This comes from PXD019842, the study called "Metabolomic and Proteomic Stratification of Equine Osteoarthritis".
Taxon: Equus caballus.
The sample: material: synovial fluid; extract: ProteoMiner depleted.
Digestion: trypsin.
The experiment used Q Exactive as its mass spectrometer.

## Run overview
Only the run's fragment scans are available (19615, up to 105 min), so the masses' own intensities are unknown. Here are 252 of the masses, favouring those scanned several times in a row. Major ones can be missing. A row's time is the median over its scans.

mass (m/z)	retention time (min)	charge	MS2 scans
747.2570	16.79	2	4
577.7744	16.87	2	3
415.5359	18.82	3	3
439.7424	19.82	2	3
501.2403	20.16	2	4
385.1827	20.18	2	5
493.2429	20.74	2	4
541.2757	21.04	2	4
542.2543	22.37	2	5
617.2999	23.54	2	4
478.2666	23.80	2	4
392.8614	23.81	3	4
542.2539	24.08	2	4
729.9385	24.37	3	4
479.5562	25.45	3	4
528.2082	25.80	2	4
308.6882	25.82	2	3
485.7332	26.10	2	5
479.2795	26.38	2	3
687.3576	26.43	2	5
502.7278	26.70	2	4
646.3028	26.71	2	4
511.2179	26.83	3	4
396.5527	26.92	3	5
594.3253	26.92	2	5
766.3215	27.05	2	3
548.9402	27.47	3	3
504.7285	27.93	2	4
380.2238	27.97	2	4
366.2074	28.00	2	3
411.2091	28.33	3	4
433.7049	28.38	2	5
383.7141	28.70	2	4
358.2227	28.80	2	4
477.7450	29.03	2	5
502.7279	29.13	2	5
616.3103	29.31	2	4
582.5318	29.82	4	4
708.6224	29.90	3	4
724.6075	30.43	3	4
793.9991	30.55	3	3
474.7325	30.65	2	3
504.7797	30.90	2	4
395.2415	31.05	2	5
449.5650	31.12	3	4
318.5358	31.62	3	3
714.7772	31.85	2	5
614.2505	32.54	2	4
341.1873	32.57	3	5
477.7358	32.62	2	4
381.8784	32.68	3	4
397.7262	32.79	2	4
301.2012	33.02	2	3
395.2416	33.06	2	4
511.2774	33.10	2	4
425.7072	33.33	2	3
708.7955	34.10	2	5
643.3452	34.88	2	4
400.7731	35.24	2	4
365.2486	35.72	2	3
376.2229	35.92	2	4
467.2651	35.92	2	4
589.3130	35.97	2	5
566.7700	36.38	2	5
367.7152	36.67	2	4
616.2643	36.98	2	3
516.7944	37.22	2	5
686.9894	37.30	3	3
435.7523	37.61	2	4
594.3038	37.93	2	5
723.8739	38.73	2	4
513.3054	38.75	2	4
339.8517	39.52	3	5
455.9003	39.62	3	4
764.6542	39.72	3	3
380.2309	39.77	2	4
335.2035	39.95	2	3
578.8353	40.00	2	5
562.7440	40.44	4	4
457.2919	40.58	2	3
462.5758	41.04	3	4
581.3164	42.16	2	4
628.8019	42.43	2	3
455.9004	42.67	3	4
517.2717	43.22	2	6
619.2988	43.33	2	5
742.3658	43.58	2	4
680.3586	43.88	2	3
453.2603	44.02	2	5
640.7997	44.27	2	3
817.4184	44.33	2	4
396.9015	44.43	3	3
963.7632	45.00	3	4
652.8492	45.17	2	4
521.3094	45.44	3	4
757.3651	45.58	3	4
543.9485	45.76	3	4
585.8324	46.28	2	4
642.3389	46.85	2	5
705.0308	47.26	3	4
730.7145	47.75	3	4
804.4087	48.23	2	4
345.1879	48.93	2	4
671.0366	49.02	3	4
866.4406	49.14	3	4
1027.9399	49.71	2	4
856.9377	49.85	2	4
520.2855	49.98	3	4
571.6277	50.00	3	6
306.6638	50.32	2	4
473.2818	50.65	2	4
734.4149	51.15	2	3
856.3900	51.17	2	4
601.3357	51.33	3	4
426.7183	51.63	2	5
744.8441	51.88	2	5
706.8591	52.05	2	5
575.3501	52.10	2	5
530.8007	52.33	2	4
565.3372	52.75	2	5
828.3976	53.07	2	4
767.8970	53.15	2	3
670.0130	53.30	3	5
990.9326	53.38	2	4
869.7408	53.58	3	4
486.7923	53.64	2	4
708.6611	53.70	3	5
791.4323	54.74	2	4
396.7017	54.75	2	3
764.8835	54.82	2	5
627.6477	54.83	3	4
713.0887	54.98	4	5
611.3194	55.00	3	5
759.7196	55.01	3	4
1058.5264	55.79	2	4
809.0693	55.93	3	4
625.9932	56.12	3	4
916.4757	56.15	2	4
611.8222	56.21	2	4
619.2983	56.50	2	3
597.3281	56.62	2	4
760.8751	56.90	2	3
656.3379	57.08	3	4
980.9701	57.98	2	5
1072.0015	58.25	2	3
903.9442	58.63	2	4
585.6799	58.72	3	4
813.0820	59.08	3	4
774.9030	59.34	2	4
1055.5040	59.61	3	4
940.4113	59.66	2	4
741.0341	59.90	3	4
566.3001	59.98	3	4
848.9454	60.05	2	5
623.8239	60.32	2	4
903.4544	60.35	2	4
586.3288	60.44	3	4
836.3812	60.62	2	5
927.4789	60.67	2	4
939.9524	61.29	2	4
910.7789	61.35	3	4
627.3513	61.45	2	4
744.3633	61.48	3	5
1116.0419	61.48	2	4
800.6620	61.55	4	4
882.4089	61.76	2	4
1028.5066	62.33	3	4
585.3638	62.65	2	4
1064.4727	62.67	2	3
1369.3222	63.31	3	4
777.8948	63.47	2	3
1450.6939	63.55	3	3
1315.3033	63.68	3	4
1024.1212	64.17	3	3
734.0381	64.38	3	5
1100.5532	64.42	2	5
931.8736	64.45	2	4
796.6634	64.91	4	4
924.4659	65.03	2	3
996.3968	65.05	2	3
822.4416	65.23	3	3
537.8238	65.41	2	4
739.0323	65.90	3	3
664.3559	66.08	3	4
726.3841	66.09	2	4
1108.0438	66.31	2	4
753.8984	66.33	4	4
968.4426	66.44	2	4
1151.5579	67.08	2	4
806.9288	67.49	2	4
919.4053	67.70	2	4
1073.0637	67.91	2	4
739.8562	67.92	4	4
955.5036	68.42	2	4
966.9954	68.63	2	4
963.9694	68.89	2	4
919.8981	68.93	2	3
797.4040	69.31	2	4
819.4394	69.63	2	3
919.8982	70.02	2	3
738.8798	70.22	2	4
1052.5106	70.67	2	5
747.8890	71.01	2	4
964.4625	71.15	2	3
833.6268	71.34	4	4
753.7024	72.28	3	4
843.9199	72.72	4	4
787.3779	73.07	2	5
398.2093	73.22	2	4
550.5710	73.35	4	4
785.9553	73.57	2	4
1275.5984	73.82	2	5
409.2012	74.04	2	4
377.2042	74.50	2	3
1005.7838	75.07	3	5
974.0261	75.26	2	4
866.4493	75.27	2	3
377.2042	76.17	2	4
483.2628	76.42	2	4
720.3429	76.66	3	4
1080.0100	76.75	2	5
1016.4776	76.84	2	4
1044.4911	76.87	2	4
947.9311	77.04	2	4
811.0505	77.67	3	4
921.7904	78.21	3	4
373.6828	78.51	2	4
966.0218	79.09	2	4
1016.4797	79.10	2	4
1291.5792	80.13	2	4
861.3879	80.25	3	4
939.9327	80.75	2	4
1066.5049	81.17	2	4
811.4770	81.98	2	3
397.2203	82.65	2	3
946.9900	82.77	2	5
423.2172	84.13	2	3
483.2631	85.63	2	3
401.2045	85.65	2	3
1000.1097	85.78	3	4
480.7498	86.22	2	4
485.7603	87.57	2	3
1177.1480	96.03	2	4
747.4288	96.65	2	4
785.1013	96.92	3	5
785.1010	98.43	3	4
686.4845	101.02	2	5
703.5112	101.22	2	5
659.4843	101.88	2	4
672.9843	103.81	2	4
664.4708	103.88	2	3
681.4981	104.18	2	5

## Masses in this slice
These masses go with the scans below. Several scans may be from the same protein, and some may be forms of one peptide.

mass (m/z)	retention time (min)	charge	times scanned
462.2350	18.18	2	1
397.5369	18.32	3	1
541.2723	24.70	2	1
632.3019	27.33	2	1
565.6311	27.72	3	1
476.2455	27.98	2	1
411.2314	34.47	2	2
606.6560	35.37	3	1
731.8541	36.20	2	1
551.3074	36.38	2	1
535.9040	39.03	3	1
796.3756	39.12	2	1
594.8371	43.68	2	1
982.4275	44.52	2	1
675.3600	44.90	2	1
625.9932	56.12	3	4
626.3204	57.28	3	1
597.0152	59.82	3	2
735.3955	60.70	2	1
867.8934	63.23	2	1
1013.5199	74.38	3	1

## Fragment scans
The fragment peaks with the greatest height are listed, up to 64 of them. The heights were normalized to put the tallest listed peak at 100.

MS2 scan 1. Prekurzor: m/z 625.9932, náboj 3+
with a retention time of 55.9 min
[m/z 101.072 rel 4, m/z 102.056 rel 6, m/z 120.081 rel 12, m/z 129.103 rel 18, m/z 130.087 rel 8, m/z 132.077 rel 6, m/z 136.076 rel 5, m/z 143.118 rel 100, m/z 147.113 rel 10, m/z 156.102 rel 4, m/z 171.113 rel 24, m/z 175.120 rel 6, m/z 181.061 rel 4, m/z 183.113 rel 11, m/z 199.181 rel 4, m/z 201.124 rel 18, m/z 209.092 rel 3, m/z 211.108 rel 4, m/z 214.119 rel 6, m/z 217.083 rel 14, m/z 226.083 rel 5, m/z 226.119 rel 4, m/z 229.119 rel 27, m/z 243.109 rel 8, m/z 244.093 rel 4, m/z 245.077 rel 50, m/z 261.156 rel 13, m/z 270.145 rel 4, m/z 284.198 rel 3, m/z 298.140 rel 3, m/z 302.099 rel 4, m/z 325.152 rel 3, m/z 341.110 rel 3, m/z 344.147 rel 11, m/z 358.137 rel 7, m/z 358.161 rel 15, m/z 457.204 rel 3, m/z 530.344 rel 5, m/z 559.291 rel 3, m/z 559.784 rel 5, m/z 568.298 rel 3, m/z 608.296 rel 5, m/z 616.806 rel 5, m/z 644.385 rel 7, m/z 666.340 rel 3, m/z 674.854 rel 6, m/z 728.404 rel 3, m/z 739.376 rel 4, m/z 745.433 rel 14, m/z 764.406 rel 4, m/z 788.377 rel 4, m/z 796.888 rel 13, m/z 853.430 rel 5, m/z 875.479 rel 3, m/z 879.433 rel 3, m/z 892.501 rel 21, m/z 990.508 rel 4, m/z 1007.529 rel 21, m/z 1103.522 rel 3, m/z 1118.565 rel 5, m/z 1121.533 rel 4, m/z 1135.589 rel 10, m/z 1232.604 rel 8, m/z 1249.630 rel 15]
Labelled peaks:
y1: 147.113
y2: 261.156
y4: 530.344
y5: 644.385
y6: 745.433
y7: 892.501
y8: 1007.529
y9: 1135.589
y9^2+: 568.298
y10: 1249.630
y11^2+: 674.854
y12^2+: 739.376
y13^2+: 796.888
y14^2+: 853.430
b2: 171.113
b3: 284.198
y1-18: 129.103
y1-17: 130.087
y6-17: 728.404
y7-17: 875.479
y8-17: 990.508
y9-17: 1118.565
y9-18^2+: 559.291
y9-17^2+: 559.784
y10-17: 1232.604
y10-17^2+: 616.806
y11-17^2+: 666.340
y13-17^2+: 788.377
a2: 143.118
int. ID-28: 201.124
int. VN: 214.119
int. DE-28: 217.083
int. ID: 229.119
int. NQ: 243.109
int. QD: 244.093
int. DE: 245.077
int. DEV: 344.147
int. NQD: 358.137
int. IDE: 358.161
int. VNQD: 457.204
imm. Q: 101.072
imm. E: 102.056
imm. F: 120.081
Peptide matches:
- GLIDEVNQDFTNRINK, probability 99%

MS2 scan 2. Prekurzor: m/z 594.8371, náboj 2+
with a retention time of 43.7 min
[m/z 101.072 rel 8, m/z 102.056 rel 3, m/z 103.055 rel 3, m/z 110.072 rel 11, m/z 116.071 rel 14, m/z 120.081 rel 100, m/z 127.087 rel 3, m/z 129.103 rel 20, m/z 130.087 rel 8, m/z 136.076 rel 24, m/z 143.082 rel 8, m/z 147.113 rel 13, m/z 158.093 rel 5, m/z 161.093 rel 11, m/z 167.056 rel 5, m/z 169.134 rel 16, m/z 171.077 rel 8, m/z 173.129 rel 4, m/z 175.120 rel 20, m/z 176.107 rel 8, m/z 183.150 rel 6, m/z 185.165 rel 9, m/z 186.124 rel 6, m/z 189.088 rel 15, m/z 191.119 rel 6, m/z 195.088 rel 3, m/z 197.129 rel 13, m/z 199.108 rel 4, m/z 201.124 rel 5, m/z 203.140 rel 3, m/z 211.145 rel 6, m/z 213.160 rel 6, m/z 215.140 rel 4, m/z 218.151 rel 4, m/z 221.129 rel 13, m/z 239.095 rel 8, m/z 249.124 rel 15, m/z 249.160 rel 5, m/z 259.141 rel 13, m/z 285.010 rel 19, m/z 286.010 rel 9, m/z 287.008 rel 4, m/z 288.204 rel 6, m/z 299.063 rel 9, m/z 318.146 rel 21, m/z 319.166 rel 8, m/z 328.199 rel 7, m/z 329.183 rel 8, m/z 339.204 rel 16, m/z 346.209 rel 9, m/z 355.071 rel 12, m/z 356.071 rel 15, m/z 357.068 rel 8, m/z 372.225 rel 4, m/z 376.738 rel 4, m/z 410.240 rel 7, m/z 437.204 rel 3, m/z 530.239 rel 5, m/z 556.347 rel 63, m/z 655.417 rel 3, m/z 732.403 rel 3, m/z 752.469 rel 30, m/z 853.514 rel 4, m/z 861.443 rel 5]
Labelled peaks:
y1: 147.113
y2: 218.151
y3: 346.209
y5: 556.347
y6: 655.417
y7: 752.469
y7^2+: 376.738
y8: 853.514
b2: 189.088
b4: 437.204
y1-18: 129.103
y1-17: 130.087
y2-17: 201.124
y3-18: 328.199
y3-17: 329.183
b2-18: 171.077
b3-18: 318.146
a2: 161.093
int. PV-28: 169.134
int. PI-28: 183.150
int. PV: 197.129
int. TP: 199.108
int. PI: 211.145
int. TF-28: 221.129
int. TF: 249.124
int. PIQ: 339.204
int. PIQA: 410.240
imm. Q: 101.072
imm. F: 120.081
Peptide matches:
- STFTPVPIQAK, probability 99%

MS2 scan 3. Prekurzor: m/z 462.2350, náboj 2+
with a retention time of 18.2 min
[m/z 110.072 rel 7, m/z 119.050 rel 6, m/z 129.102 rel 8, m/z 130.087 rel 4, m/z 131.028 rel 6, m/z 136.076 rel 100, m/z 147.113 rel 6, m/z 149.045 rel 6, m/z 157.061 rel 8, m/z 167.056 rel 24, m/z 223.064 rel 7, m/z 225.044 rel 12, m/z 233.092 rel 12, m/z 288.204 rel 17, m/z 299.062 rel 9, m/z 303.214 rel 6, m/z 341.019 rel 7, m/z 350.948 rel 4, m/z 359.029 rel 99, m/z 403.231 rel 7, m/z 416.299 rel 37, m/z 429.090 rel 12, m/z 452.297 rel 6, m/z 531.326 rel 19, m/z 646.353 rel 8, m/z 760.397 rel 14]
Labelled peaks:
y1: 147.113
y2: 303.214
y3: 416.299
y4: 531.326
y5: 646.353
y6: 760.397
y1-18: 129.102
y1-17: 130.087
imm. Y: 136.076
Peptide matches:
- YNDDIRK, probability 99%

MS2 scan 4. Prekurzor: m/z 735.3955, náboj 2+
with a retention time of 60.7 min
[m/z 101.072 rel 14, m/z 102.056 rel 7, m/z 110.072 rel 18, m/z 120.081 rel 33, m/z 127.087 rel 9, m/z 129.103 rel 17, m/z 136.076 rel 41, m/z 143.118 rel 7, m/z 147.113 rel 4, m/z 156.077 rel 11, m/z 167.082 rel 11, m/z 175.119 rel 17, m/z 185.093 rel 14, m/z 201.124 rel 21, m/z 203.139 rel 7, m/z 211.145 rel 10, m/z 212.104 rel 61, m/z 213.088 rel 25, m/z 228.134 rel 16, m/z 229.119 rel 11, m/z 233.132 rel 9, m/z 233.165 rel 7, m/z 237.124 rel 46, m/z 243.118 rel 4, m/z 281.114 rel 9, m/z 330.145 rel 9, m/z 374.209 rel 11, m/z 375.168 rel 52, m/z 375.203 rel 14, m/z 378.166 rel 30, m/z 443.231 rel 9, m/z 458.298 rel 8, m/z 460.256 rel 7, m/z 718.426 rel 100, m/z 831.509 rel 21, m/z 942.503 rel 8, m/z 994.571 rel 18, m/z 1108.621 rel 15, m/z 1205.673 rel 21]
Labelled peaks:
y1: 175.119
y6: 718.426
y7: 831.509
y8: 994.571
y9: 1108.621
y10: 1205.673
a2: 237.124
int. YLP: 374.209
int. YPN: 375.168
imm. Y: 136.076
Peptide matches:
- TYPNYLPLYVAR, probability 99%

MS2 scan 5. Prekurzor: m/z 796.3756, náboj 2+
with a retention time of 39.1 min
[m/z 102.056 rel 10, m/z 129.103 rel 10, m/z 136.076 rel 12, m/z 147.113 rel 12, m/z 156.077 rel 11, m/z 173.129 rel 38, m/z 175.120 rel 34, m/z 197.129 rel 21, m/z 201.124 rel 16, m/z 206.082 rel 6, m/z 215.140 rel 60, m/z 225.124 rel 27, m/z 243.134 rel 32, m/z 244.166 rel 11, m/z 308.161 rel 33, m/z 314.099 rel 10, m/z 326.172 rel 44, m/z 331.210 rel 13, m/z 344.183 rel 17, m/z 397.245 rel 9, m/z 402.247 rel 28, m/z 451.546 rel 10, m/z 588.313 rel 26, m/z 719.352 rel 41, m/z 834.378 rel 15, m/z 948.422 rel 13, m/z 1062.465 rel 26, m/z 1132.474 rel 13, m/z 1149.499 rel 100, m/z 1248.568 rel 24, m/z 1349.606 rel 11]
Labelled peaks:
y1: 175.120
y3: 331.210
y4: 402.247
y6: 588.313
y7: 719.352
y8: 834.378
y9: 948.422
y10: 1062.465
y11: 1149.499
y12: 1248.568
y13: 1349.606
b2: 243.134
b3: 344.183
y11-17: 1132.474
b2-18: 225.124
b3-18: 326.172
a1: 102.056
a2: 215.140
int. TV-28: 173.129
int. TV: 201.124
Peptide matches:
- ELTVSNNDMGEAGVR, probability 99%

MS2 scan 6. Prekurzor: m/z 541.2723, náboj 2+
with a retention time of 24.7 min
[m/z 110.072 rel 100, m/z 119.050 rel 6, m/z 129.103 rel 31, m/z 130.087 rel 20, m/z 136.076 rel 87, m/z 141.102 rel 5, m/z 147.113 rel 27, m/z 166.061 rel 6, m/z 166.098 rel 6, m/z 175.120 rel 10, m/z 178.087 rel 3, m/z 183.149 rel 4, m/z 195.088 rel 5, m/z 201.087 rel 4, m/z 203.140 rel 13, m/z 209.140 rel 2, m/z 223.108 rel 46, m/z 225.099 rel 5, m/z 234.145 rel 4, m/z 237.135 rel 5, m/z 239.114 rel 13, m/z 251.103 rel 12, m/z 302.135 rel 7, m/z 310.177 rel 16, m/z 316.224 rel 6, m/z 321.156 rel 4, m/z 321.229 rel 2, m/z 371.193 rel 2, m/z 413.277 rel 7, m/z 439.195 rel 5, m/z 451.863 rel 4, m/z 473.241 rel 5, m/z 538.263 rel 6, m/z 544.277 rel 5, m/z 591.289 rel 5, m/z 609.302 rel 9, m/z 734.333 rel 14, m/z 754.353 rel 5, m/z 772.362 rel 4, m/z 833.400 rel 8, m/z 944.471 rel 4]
Labelled peaks:
y1: 147.113
y2: 310.177
y3: 473.241
y4: 544.277
y8: 944.471
b2: 239.114
b4: 439.195
b5: 538.263
b6: 609.302
b7: 772.362
y1-18: 129.103
y1-17: 130.087
b6-18: 591.289
b7-18: 754.353
int. EA: 201.087
int. TEA: 302.135
int. EAVA: 371.193
imm. H: 110.072
imm. Y: 136.076
Peptide matches:
- HTEAVAYYK, probability 99%

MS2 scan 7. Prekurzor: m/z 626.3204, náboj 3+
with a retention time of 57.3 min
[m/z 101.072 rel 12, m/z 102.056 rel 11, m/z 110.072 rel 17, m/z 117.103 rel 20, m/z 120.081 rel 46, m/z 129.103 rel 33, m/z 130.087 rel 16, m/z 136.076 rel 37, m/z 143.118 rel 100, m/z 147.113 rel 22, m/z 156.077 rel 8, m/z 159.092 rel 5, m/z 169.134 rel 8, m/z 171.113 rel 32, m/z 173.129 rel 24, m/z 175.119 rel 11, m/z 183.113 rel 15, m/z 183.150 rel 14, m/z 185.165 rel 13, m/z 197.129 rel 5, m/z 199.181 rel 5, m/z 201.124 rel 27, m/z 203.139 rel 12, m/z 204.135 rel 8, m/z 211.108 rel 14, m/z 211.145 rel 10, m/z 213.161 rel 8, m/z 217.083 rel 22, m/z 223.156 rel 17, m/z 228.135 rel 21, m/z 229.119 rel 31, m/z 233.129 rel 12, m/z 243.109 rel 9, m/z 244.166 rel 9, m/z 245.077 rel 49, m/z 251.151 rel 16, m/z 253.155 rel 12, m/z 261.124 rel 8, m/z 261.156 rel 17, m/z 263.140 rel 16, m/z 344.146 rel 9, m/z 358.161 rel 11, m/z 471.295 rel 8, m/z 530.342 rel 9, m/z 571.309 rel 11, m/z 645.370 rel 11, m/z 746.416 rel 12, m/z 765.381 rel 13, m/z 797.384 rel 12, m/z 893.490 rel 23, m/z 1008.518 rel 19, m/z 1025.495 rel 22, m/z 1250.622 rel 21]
Against scan 1, this peptide measures about 0.98 Da heavier. Shared peaks include that scan's b2, y1, y2 and y4. Shifted by that mass: that scan's y5 to 645.370, y6 to 746.416, y7 to 893.490, y8 to 1008.518, y10 to 1250.622.
Labelled peaks:
y1: 147.113
y2: 261.156
y4: 530.342
y5: 645.370
y6: 746.416
y7: 893.490
y8: 1008.518
y10: 1250.622
y13^2+: 797.384
b2: 171.113
y1-18: 129.103
y1-17: 130.087
a2: 143.118
int. DEV: 344.146
int. IDE: 358.161
imm. Q: 101.072
imm. E: 102.056
imm. F: 120.081
Peptide matches:
- GLIDEVNQDFTN[Deamidated]RINK, probability 98%

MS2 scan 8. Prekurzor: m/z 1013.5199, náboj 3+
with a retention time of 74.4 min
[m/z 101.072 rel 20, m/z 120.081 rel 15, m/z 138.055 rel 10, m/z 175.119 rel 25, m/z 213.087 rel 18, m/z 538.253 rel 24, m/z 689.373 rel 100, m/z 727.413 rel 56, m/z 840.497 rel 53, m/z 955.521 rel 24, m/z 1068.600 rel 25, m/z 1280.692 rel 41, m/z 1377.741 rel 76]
Labelled peaks:
y1: 175.119
y6: 727.413
y7: 840.497
y8: 955.521
y9: 1068.600
y11: 1280.692
y12: 1377.741
y12^2+: 689.373
int. PD: 213.087
int. PPDLD: 538.253
imm. Q: 101.072
imm. F: 120.081
Peptide matches:
- LGGTALAQC[Carbamidomethyl]FSQIGEQPPDLDLPENLVR, probability 90%

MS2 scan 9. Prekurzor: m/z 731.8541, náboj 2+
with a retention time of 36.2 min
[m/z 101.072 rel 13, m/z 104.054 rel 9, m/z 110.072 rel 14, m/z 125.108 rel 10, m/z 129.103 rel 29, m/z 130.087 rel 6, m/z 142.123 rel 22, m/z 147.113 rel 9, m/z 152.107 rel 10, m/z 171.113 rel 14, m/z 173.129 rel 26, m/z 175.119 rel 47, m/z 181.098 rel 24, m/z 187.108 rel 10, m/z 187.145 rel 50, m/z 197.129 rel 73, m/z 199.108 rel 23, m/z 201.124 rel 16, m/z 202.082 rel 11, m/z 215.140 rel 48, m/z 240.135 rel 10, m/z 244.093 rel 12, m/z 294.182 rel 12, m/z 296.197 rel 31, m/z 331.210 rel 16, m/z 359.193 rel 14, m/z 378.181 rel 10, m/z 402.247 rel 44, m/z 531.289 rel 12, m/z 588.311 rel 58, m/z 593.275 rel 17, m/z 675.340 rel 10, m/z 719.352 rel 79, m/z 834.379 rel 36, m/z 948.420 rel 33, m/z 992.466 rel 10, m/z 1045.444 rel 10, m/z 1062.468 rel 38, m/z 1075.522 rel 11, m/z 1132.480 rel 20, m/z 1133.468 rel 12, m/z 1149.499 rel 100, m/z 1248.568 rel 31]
Against scan 5, this peptide measures about 129.04 Da lighter. Recurring here: scan 5's y4, y6, y7, y8, y9, y10, y11 and y12. Moved by the same mass: that scan's b3 to 215.140 (b2 here).
Labelled peaks:
y1: 175.119
y3: 331.210
y4: 402.247
y5: 531.289
y6: 588.311
y7: 719.352
y8: 834.379
y9: 948.420
y10: 1062.468
y11: 1149.499
y12: 1248.568
b2: 215.140
y10-17: 1045.444
b2-18: 197.129
b3-18: 296.197
a2: 187.145
int. TV-28: 173.129
int. VS: 187.108
int. TV: 201.124
int. SN: 202.082
imm. M: 104.054
Peptide matches:
- LTVSNNDMGEAGVR, probability 99%

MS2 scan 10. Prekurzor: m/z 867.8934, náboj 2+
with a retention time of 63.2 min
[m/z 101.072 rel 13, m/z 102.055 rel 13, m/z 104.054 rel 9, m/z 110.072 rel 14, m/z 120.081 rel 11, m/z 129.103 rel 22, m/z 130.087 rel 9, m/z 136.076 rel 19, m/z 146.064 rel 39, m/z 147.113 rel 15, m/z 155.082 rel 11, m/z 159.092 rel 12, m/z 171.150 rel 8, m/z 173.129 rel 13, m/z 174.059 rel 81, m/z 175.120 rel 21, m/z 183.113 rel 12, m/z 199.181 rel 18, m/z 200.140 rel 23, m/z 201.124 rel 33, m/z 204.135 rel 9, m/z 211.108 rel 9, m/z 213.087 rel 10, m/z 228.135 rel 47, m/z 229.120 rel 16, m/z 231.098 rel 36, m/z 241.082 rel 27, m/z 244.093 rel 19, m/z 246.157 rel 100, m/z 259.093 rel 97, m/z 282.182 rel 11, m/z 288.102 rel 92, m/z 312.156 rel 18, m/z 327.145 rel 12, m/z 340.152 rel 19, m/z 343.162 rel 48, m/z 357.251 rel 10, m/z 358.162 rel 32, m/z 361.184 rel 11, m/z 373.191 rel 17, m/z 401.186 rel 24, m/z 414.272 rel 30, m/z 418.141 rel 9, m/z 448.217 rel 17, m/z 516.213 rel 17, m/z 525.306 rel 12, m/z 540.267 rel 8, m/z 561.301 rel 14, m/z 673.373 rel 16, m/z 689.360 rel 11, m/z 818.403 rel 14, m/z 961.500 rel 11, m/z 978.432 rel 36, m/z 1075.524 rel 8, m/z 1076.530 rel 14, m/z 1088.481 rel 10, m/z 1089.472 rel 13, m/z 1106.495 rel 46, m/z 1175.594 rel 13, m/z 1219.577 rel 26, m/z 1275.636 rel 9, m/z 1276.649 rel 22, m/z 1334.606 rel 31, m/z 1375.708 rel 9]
Labelled peaks:
y1: 175.120
y2: 246.157
y3: 361.184
y4: 448.217
y5: 561.301
y6: 689.360
y7: 818.403
y8: 978.432
y9: 1106.495
y10: 1219.577
y11: 1334.606
b1: 174.059
b2: 288.102
b3: 401.186
b4: 516.213
y9-18: 1088.481
y9-17: 1089.472
a1: 146.064
a3: 373.191
int. LS-28: 173.129
int. LS-18: 183.113
int. NL-28: 200.140
int. LS: 201.124
int. NL: 228.135
int. LD: 229.120
int. NLD: 343.162
int. QC[Carbamidomethyl]E: 418.141
imm. Q: 101.072
imm. E: 102.055
imm. M: 104.054
Peptide matches:
- [Acetyl]-MNLDIQC[Carbamidomethyl]EQLSDAR, probability 99%
Likely interfering peptide: EEVVTVDTWMQGPLK (2+), giving y1 147.113, b2 259.093, y3 357.251, b3 358.162, y4 414.272, y6 673.373, y9 1075.524, y11 1275.636

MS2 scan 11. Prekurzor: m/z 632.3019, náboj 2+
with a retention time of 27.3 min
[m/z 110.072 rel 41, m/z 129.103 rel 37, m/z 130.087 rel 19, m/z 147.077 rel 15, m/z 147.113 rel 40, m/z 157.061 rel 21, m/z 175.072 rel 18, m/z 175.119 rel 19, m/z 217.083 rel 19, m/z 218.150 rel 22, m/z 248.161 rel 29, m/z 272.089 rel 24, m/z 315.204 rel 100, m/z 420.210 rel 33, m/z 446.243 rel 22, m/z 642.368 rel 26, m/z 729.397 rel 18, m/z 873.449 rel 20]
Labelled peaks:
y1: 147.113
y2: 218.150
y3: 315.204
y4: 446.243
y6: 642.368
y7: 729.397
y9: 873.449
b2: 175.072
y1-18: 129.103
y1-17: 130.087
b2-18: 157.061
b3-18: 272.089
a2: 147.077
int. DT: 217.083
Peptide matches:
- SSDTGSSPVMPAK, probability 99%

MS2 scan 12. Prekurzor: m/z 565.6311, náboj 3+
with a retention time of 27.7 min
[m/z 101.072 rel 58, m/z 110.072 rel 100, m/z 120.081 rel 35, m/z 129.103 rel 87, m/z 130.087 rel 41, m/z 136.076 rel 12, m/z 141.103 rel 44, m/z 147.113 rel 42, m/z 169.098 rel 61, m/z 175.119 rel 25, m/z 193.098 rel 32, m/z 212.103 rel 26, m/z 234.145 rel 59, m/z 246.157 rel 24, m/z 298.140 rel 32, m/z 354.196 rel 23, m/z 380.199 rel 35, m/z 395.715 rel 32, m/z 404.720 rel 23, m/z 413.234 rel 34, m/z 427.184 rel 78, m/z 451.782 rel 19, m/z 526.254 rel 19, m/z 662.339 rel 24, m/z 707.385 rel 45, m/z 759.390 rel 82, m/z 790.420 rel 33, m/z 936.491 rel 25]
Labelled peaks:
y1: 147.113
y2: 234.145
y6: 662.339
y7: 759.390
y7^2+: 380.199
b2: 169.098
b7: 707.385
b7^2+: 354.196
b8^2+: 404.720
b9: 936.491
y1-18: 129.103
y1-17: 130.087
b8-18: 790.420
b8-18^2+: 395.715
a2: 141.103
int. PAE: 298.140
int. PAEE: 427.184
int. PAEEV: 526.254
imm. Q: 101.072
Peptide matches:
- PAVRGPETQPAEEVSK, probability 90%

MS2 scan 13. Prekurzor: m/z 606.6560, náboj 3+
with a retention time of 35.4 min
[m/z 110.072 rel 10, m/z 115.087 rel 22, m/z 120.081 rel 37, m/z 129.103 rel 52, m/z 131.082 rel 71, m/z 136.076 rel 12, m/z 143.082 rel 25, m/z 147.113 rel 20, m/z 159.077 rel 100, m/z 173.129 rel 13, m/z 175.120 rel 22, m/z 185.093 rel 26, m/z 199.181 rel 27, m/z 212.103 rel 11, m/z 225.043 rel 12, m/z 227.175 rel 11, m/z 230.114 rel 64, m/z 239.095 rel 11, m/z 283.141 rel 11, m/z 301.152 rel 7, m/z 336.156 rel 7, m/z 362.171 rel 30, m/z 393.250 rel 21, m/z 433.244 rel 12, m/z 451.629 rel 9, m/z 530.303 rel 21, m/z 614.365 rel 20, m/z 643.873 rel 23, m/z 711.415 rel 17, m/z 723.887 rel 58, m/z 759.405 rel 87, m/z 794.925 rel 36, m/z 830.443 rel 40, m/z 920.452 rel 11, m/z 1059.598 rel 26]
Labelled peaks:
y1: 175.120
y6: 614.365
y7: 711.415
y11: 1059.598
y11^2+: 530.303
y13^2+: 643.873
y14^2+: 723.887
y15^2+: 759.405
y16^2+: 794.925
y17^2+: 830.443
b2: 159.077
b3: 230.114
b4: 301.152
b3-18: 212.103
b4-18: 283.141
a2: 131.082
int. AA-28: 115.087
int. AA: 143.082
Peptide matches:
- SAAAAC[Carbamidomethyl]ARPPGPPPGLATR, probability 99%

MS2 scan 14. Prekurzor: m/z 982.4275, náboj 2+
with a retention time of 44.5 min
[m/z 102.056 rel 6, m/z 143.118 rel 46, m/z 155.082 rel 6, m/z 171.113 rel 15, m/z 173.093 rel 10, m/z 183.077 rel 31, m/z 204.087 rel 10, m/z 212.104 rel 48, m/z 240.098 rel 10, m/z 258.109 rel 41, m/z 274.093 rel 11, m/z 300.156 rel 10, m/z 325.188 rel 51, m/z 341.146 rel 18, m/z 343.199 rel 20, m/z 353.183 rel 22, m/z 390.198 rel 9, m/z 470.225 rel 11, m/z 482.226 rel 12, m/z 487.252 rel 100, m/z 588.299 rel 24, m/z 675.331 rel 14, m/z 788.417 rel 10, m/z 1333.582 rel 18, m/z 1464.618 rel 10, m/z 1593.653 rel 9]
Labelled peaks:
y3: 390.198
y4: 487.252
y5: 588.299
y6: 675.331
y7: 788.417
y12: 1333.582
y13: 1464.618
y14: 1593.653
b3: 258.109
y4-17: 470.225
b2-18: 183.077
b3-18: 240.098
b4-18: 353.183
b5-18: 482.226
a1: 102.056
a2: 173.093
int. GI-28: 143.118
int. GI: 171.113
int. PN: 212.104
int. GIE: 300.156
int. PNE: 341.146
Peptide matches:
- EAGIEMGDEEDLSTPNEK, probability 99%

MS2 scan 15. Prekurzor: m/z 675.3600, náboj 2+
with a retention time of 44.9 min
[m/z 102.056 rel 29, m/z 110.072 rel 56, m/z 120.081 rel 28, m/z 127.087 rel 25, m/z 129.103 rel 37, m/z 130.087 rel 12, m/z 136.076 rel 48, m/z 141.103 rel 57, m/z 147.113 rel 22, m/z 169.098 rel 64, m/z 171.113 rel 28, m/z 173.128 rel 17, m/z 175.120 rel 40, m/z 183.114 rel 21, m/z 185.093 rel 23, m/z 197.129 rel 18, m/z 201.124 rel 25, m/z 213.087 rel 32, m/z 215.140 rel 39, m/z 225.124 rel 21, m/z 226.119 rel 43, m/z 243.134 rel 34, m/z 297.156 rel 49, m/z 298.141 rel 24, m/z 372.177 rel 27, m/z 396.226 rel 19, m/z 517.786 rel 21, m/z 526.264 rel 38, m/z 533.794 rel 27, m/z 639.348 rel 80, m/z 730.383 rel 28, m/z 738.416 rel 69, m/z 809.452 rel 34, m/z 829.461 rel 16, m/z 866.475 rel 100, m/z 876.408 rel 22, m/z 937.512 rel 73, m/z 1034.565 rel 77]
Labelled peaks:
y1: 175.120
y4: 526.264
y5: 639.348
y6: 738.416
y7: 809.452
y8: 866.475
y9: 937.512
y10: 1034.565
y10^2+: 517.786
b2: 201.124
y7-18^2+: 396.226
b2-18: 183.114
b3-18: 298.141
a2: 173.128
int. PA-28: 141.103
int. PA: 169.098
int. AV: 171.113
int. DP-28: 185.093
int. DP: 213.087
int. PAG: 226.119
int. PAGA: 297.156
imm. Y: 136.076
Peptide matches:
- LSDPAGAVIYTSR, probability 99%

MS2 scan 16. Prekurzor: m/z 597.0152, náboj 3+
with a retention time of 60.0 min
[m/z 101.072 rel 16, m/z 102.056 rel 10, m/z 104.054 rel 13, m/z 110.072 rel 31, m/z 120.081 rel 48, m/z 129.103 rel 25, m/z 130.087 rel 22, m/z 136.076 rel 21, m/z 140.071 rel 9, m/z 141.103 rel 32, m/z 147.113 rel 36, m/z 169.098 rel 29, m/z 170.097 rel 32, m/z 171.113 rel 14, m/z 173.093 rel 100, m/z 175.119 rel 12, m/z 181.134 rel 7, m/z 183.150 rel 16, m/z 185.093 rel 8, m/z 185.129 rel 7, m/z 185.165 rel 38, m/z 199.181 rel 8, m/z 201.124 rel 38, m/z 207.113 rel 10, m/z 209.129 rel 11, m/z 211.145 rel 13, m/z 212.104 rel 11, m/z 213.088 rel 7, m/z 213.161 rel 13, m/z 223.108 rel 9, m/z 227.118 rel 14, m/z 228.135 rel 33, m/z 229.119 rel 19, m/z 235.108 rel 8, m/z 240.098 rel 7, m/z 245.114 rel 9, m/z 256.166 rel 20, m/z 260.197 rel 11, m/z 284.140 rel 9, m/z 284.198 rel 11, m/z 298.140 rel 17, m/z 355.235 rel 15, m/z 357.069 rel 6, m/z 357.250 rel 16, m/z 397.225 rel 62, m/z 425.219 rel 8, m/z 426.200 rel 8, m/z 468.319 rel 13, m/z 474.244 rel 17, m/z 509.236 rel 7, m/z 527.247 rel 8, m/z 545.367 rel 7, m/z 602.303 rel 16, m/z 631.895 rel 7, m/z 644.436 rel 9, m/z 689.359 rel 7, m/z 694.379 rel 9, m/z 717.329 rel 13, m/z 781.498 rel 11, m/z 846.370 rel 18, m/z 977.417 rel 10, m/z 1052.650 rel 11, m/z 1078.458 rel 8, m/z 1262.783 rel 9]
Labelled peaks:
y1: 147.113
y2: 260.197
y5: 545.367
y6: 644.436
y7: 781.498
y10: 1052.650
y12: 1262.783
y12^2+: 631.895
b2: 169.098
b3: 298.140
b4: 426.200
b5: 527.247
y1-18: 129.103
y1-17: 130.087
b5-18: 509.236
a2: 141.103
imm. Q: 101.072
imm. E: 102.056
imm. H: 110.072
Peptide matches:
- PAEQTPLSALHVATLIK, probability 99%

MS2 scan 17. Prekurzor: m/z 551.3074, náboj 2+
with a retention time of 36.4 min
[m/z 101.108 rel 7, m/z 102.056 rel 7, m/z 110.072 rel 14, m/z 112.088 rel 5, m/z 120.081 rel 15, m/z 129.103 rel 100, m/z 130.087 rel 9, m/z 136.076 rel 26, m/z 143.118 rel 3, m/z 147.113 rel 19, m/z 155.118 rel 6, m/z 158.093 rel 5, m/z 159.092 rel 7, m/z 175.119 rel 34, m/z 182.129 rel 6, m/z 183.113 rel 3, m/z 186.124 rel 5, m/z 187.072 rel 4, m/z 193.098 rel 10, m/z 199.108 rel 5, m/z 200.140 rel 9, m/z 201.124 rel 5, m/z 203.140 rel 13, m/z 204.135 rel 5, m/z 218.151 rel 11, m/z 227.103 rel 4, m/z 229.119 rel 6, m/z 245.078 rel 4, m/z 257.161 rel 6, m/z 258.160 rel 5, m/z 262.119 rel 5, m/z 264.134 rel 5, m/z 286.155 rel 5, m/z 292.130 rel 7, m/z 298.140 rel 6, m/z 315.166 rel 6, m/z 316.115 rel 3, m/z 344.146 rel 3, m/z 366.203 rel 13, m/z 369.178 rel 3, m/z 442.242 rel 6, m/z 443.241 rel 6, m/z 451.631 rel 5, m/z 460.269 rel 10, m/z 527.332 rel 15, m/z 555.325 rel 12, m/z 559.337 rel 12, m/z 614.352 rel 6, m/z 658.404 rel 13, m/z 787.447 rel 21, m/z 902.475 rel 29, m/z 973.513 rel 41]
Labelled peaks:
y1: 175.119
y3: 460.269
y4: 559.337
y5: 658.404
y6: 787.447
y7: 902.475
y8: 973.513
b2: 200.140
b3: 315.166
y1-17: 158.093
y2-17: 257.161
y3-17: 443.241
b2-18: 182.129
b2-17: 183.113
b3-17: 298.140
a1: 101.108
int. ADE: 316.115
int. DEV: 344.146
imm. E: 102.056
imm. R-17: 112.088
imm. W: 159.092
Peptide matches:
- KADEVVWVR, probability 99%

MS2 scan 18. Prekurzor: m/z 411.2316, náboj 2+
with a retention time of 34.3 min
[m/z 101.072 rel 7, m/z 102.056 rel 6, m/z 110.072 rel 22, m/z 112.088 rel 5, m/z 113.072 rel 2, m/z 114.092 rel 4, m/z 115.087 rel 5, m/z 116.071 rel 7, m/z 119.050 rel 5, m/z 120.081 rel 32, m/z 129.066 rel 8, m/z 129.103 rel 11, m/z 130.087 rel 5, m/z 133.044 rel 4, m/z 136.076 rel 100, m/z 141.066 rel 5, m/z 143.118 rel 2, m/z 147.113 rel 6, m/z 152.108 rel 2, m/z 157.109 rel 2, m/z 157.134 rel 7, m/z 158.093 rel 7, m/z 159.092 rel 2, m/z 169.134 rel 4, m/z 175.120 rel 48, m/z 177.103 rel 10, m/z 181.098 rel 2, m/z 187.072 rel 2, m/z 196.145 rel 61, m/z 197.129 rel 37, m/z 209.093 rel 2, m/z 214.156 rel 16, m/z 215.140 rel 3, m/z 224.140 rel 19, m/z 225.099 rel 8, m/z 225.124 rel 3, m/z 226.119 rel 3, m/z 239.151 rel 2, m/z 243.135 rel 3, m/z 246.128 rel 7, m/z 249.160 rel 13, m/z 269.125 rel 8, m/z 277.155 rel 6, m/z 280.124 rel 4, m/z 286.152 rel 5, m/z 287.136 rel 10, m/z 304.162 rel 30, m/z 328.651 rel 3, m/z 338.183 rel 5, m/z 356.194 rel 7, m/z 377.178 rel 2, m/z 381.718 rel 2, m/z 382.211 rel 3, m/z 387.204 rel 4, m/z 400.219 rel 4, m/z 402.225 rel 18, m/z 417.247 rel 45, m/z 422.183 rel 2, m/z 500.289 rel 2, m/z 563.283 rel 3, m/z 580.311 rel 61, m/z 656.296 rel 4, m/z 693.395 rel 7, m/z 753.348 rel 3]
Labelled peaks:
y1: 175.120
y2: 304.162
y3: 417.247
y4: 580.311
y5: 693.395
b2: 129.066
y1-18: 157.109
y1-17: 158.093
y2-18: 286.152
y2-17: 287.136
y3-17: 400.219
y4-17: 563.283
b3-18: 224.140
b4-18: 387.204
b5-18: 500.289
a2: 101.072
a3: 214.156
prec-18^2+: 402.225
int. LE-28: 215.140
int. LE-18: 225.124
int. LE: 243.135
int. LY-28: 249.160
int. LY: 277.155
imm. E: 102.056
imm. R-17: 112.088
imm. Y: 136.076
Peptide matches:
- AGLYLER, probability 65%
- AGLYELR, probability 10%
- anything else, probability 25%
The peaks leave doubt about the order of one residue pair.

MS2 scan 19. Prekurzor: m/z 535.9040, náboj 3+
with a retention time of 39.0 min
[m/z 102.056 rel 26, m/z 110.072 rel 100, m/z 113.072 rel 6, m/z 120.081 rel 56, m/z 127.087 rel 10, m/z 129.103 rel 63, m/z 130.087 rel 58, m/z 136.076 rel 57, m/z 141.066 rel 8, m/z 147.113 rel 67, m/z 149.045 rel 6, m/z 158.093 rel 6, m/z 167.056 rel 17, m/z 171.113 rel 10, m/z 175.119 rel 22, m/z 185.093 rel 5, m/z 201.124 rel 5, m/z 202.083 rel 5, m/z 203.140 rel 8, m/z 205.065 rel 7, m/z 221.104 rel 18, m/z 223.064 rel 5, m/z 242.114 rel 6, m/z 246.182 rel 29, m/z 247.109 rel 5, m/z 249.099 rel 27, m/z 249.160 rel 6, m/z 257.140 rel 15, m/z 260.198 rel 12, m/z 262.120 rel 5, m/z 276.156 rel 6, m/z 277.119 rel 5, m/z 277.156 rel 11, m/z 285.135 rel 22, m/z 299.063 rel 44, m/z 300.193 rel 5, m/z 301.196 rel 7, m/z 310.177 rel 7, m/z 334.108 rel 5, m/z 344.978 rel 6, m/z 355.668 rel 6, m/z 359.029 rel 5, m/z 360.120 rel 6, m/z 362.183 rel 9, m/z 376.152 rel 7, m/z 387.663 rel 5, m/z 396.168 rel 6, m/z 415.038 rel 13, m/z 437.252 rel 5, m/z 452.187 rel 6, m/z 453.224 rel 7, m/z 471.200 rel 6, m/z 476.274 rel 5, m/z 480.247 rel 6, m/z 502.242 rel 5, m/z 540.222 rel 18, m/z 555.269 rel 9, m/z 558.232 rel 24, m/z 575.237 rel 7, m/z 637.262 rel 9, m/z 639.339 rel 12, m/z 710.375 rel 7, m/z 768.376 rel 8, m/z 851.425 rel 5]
Labelled peaks:
y1: 147.113
y2: 246.182
y4: 476.274
y5: 639.339
y6: 768.376
y7^2+: 453.224
y9^2+: 555.269
b2: 205.065
b3: 334.108
y1-18: 129.103
y1-17: 130.087
b2-64: 141.066
b6-64: 637.262
int. FH-28: 257.140
int. FH: 285.135
int. GFHE: 471.200
imm. E: 102.056
imm. H: 110.072
imm. F: 120.081
imm. Y: 136.076
Peptide matches:
- M[Oxidation]GEYGFHEYTEVK, probability 99%

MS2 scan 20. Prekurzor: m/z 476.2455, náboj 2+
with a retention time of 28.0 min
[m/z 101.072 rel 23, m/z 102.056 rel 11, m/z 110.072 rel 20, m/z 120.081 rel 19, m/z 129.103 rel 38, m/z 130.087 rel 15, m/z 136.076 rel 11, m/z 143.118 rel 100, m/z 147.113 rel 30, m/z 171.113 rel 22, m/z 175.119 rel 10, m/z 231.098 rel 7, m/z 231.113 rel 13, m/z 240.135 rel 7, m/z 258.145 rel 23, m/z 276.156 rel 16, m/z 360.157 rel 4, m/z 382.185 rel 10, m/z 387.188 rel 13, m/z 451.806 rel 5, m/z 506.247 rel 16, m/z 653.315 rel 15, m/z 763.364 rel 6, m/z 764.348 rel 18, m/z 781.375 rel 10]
Labelled peaks:
y1: 147.113
y2: 276.156
y4: 506.247
y5: 653.315
y6: 781.375
b2: 171.113
y1-18: 129.103
y1-17: 130.087
y2-18: 258.145
y3-18: 387.188
y6-18: 763.364
y6-17: 764.348
y6-18^2+: 382.185
a2: 143.118
int. TE: 231.098
imm. Q: 101.072
imm. E: 102.056
imm. F: 120.081
Peptide matches:
- AVQFTEEK, probability 95%

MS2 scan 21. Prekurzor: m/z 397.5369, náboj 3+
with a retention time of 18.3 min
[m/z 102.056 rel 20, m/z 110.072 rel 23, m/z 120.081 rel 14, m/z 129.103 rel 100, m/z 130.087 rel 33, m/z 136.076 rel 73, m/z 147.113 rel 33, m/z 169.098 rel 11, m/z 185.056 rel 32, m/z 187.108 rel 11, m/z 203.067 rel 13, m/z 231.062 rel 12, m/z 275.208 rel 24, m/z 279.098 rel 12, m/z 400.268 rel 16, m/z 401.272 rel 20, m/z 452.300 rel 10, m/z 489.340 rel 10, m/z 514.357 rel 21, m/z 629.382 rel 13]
Labelled peaks: nothing assigned
Peptide matches: not identified

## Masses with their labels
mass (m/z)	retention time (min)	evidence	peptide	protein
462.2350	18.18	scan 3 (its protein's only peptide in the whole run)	YNDDIRK	FIS1 (rests on one peptide)
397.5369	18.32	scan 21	unknown	-
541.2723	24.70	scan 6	HTEAVAYYK	SGTA
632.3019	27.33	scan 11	SSDTGSSPVMPAK	APBB1IP
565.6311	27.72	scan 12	PAVRGPETQPAEEVSK	EPB41L2
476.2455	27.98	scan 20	AVQFTEEK	SH3GLB1
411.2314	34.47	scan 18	AGLYLER (uncertain)	-
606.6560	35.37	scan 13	SAAAAC[Carbamidomethyl]ARPPGPPPGLATR	UAP1L1
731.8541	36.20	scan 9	LTVSNNDMGEAGVR	RNH1
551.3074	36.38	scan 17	KADEVVWVR	DARS1
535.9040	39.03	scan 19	M[Oxidation]GEYGFHEYTEVK	ALDH1A1
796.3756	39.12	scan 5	ELTVSNNDMGEAGVR	RNH1
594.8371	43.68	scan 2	STFTPVPIQAK	AGT
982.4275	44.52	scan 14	EAGIEMGDEEDLSTPNEK	DARS1
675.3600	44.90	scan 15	LSDPAGAVIYTSR	PFAS
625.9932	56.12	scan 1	GLIDEVNQDFTNRINK	FGA
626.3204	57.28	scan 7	GLIDEVNQDFTN[Deamidated]RINK	FGA
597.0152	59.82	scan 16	PAEQTPLSALHVATLIK	ALDH1A1
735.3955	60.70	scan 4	TYPNYLPLYVAR	TPP2
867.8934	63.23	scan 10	[Acetyl]-MNLDIQC[Carbamidomethyl]EQLSDAR	RNH1
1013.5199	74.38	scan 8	LGGTALAQC[Carbamidomethyl]FSQIGEQPPDLDLPENLVR	PFAS

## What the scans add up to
- Scans 5, 9 and 10: 3 peptides of Ribonuclease inhibitor (RNH1, A0A3Q2GW51). These scans cover residues 228-241 and 396-410 of its 683 residues.
- Scans 8 and 15: 2 peptides of Phosphoribosylformylglycinamidine synthase (PFAS, F7DW21). These scans cover residues 586-598 and 919-946 of its 1394 residues.
- Scans 14 and 17: 2 peptides of Aspartate--tRNA ligase, cytoplasmic (DARS1, A0A3Q2LHT8). These scans cover residues 55-63 and 382-399 of its 526 residues.
- Scans 16 and 19: 2 peptides of Aldehyde dehydrogenase 1A1 (ALDH1A1, P15437). These scans cover residues 194-210 and 478-490 of its 501 residues.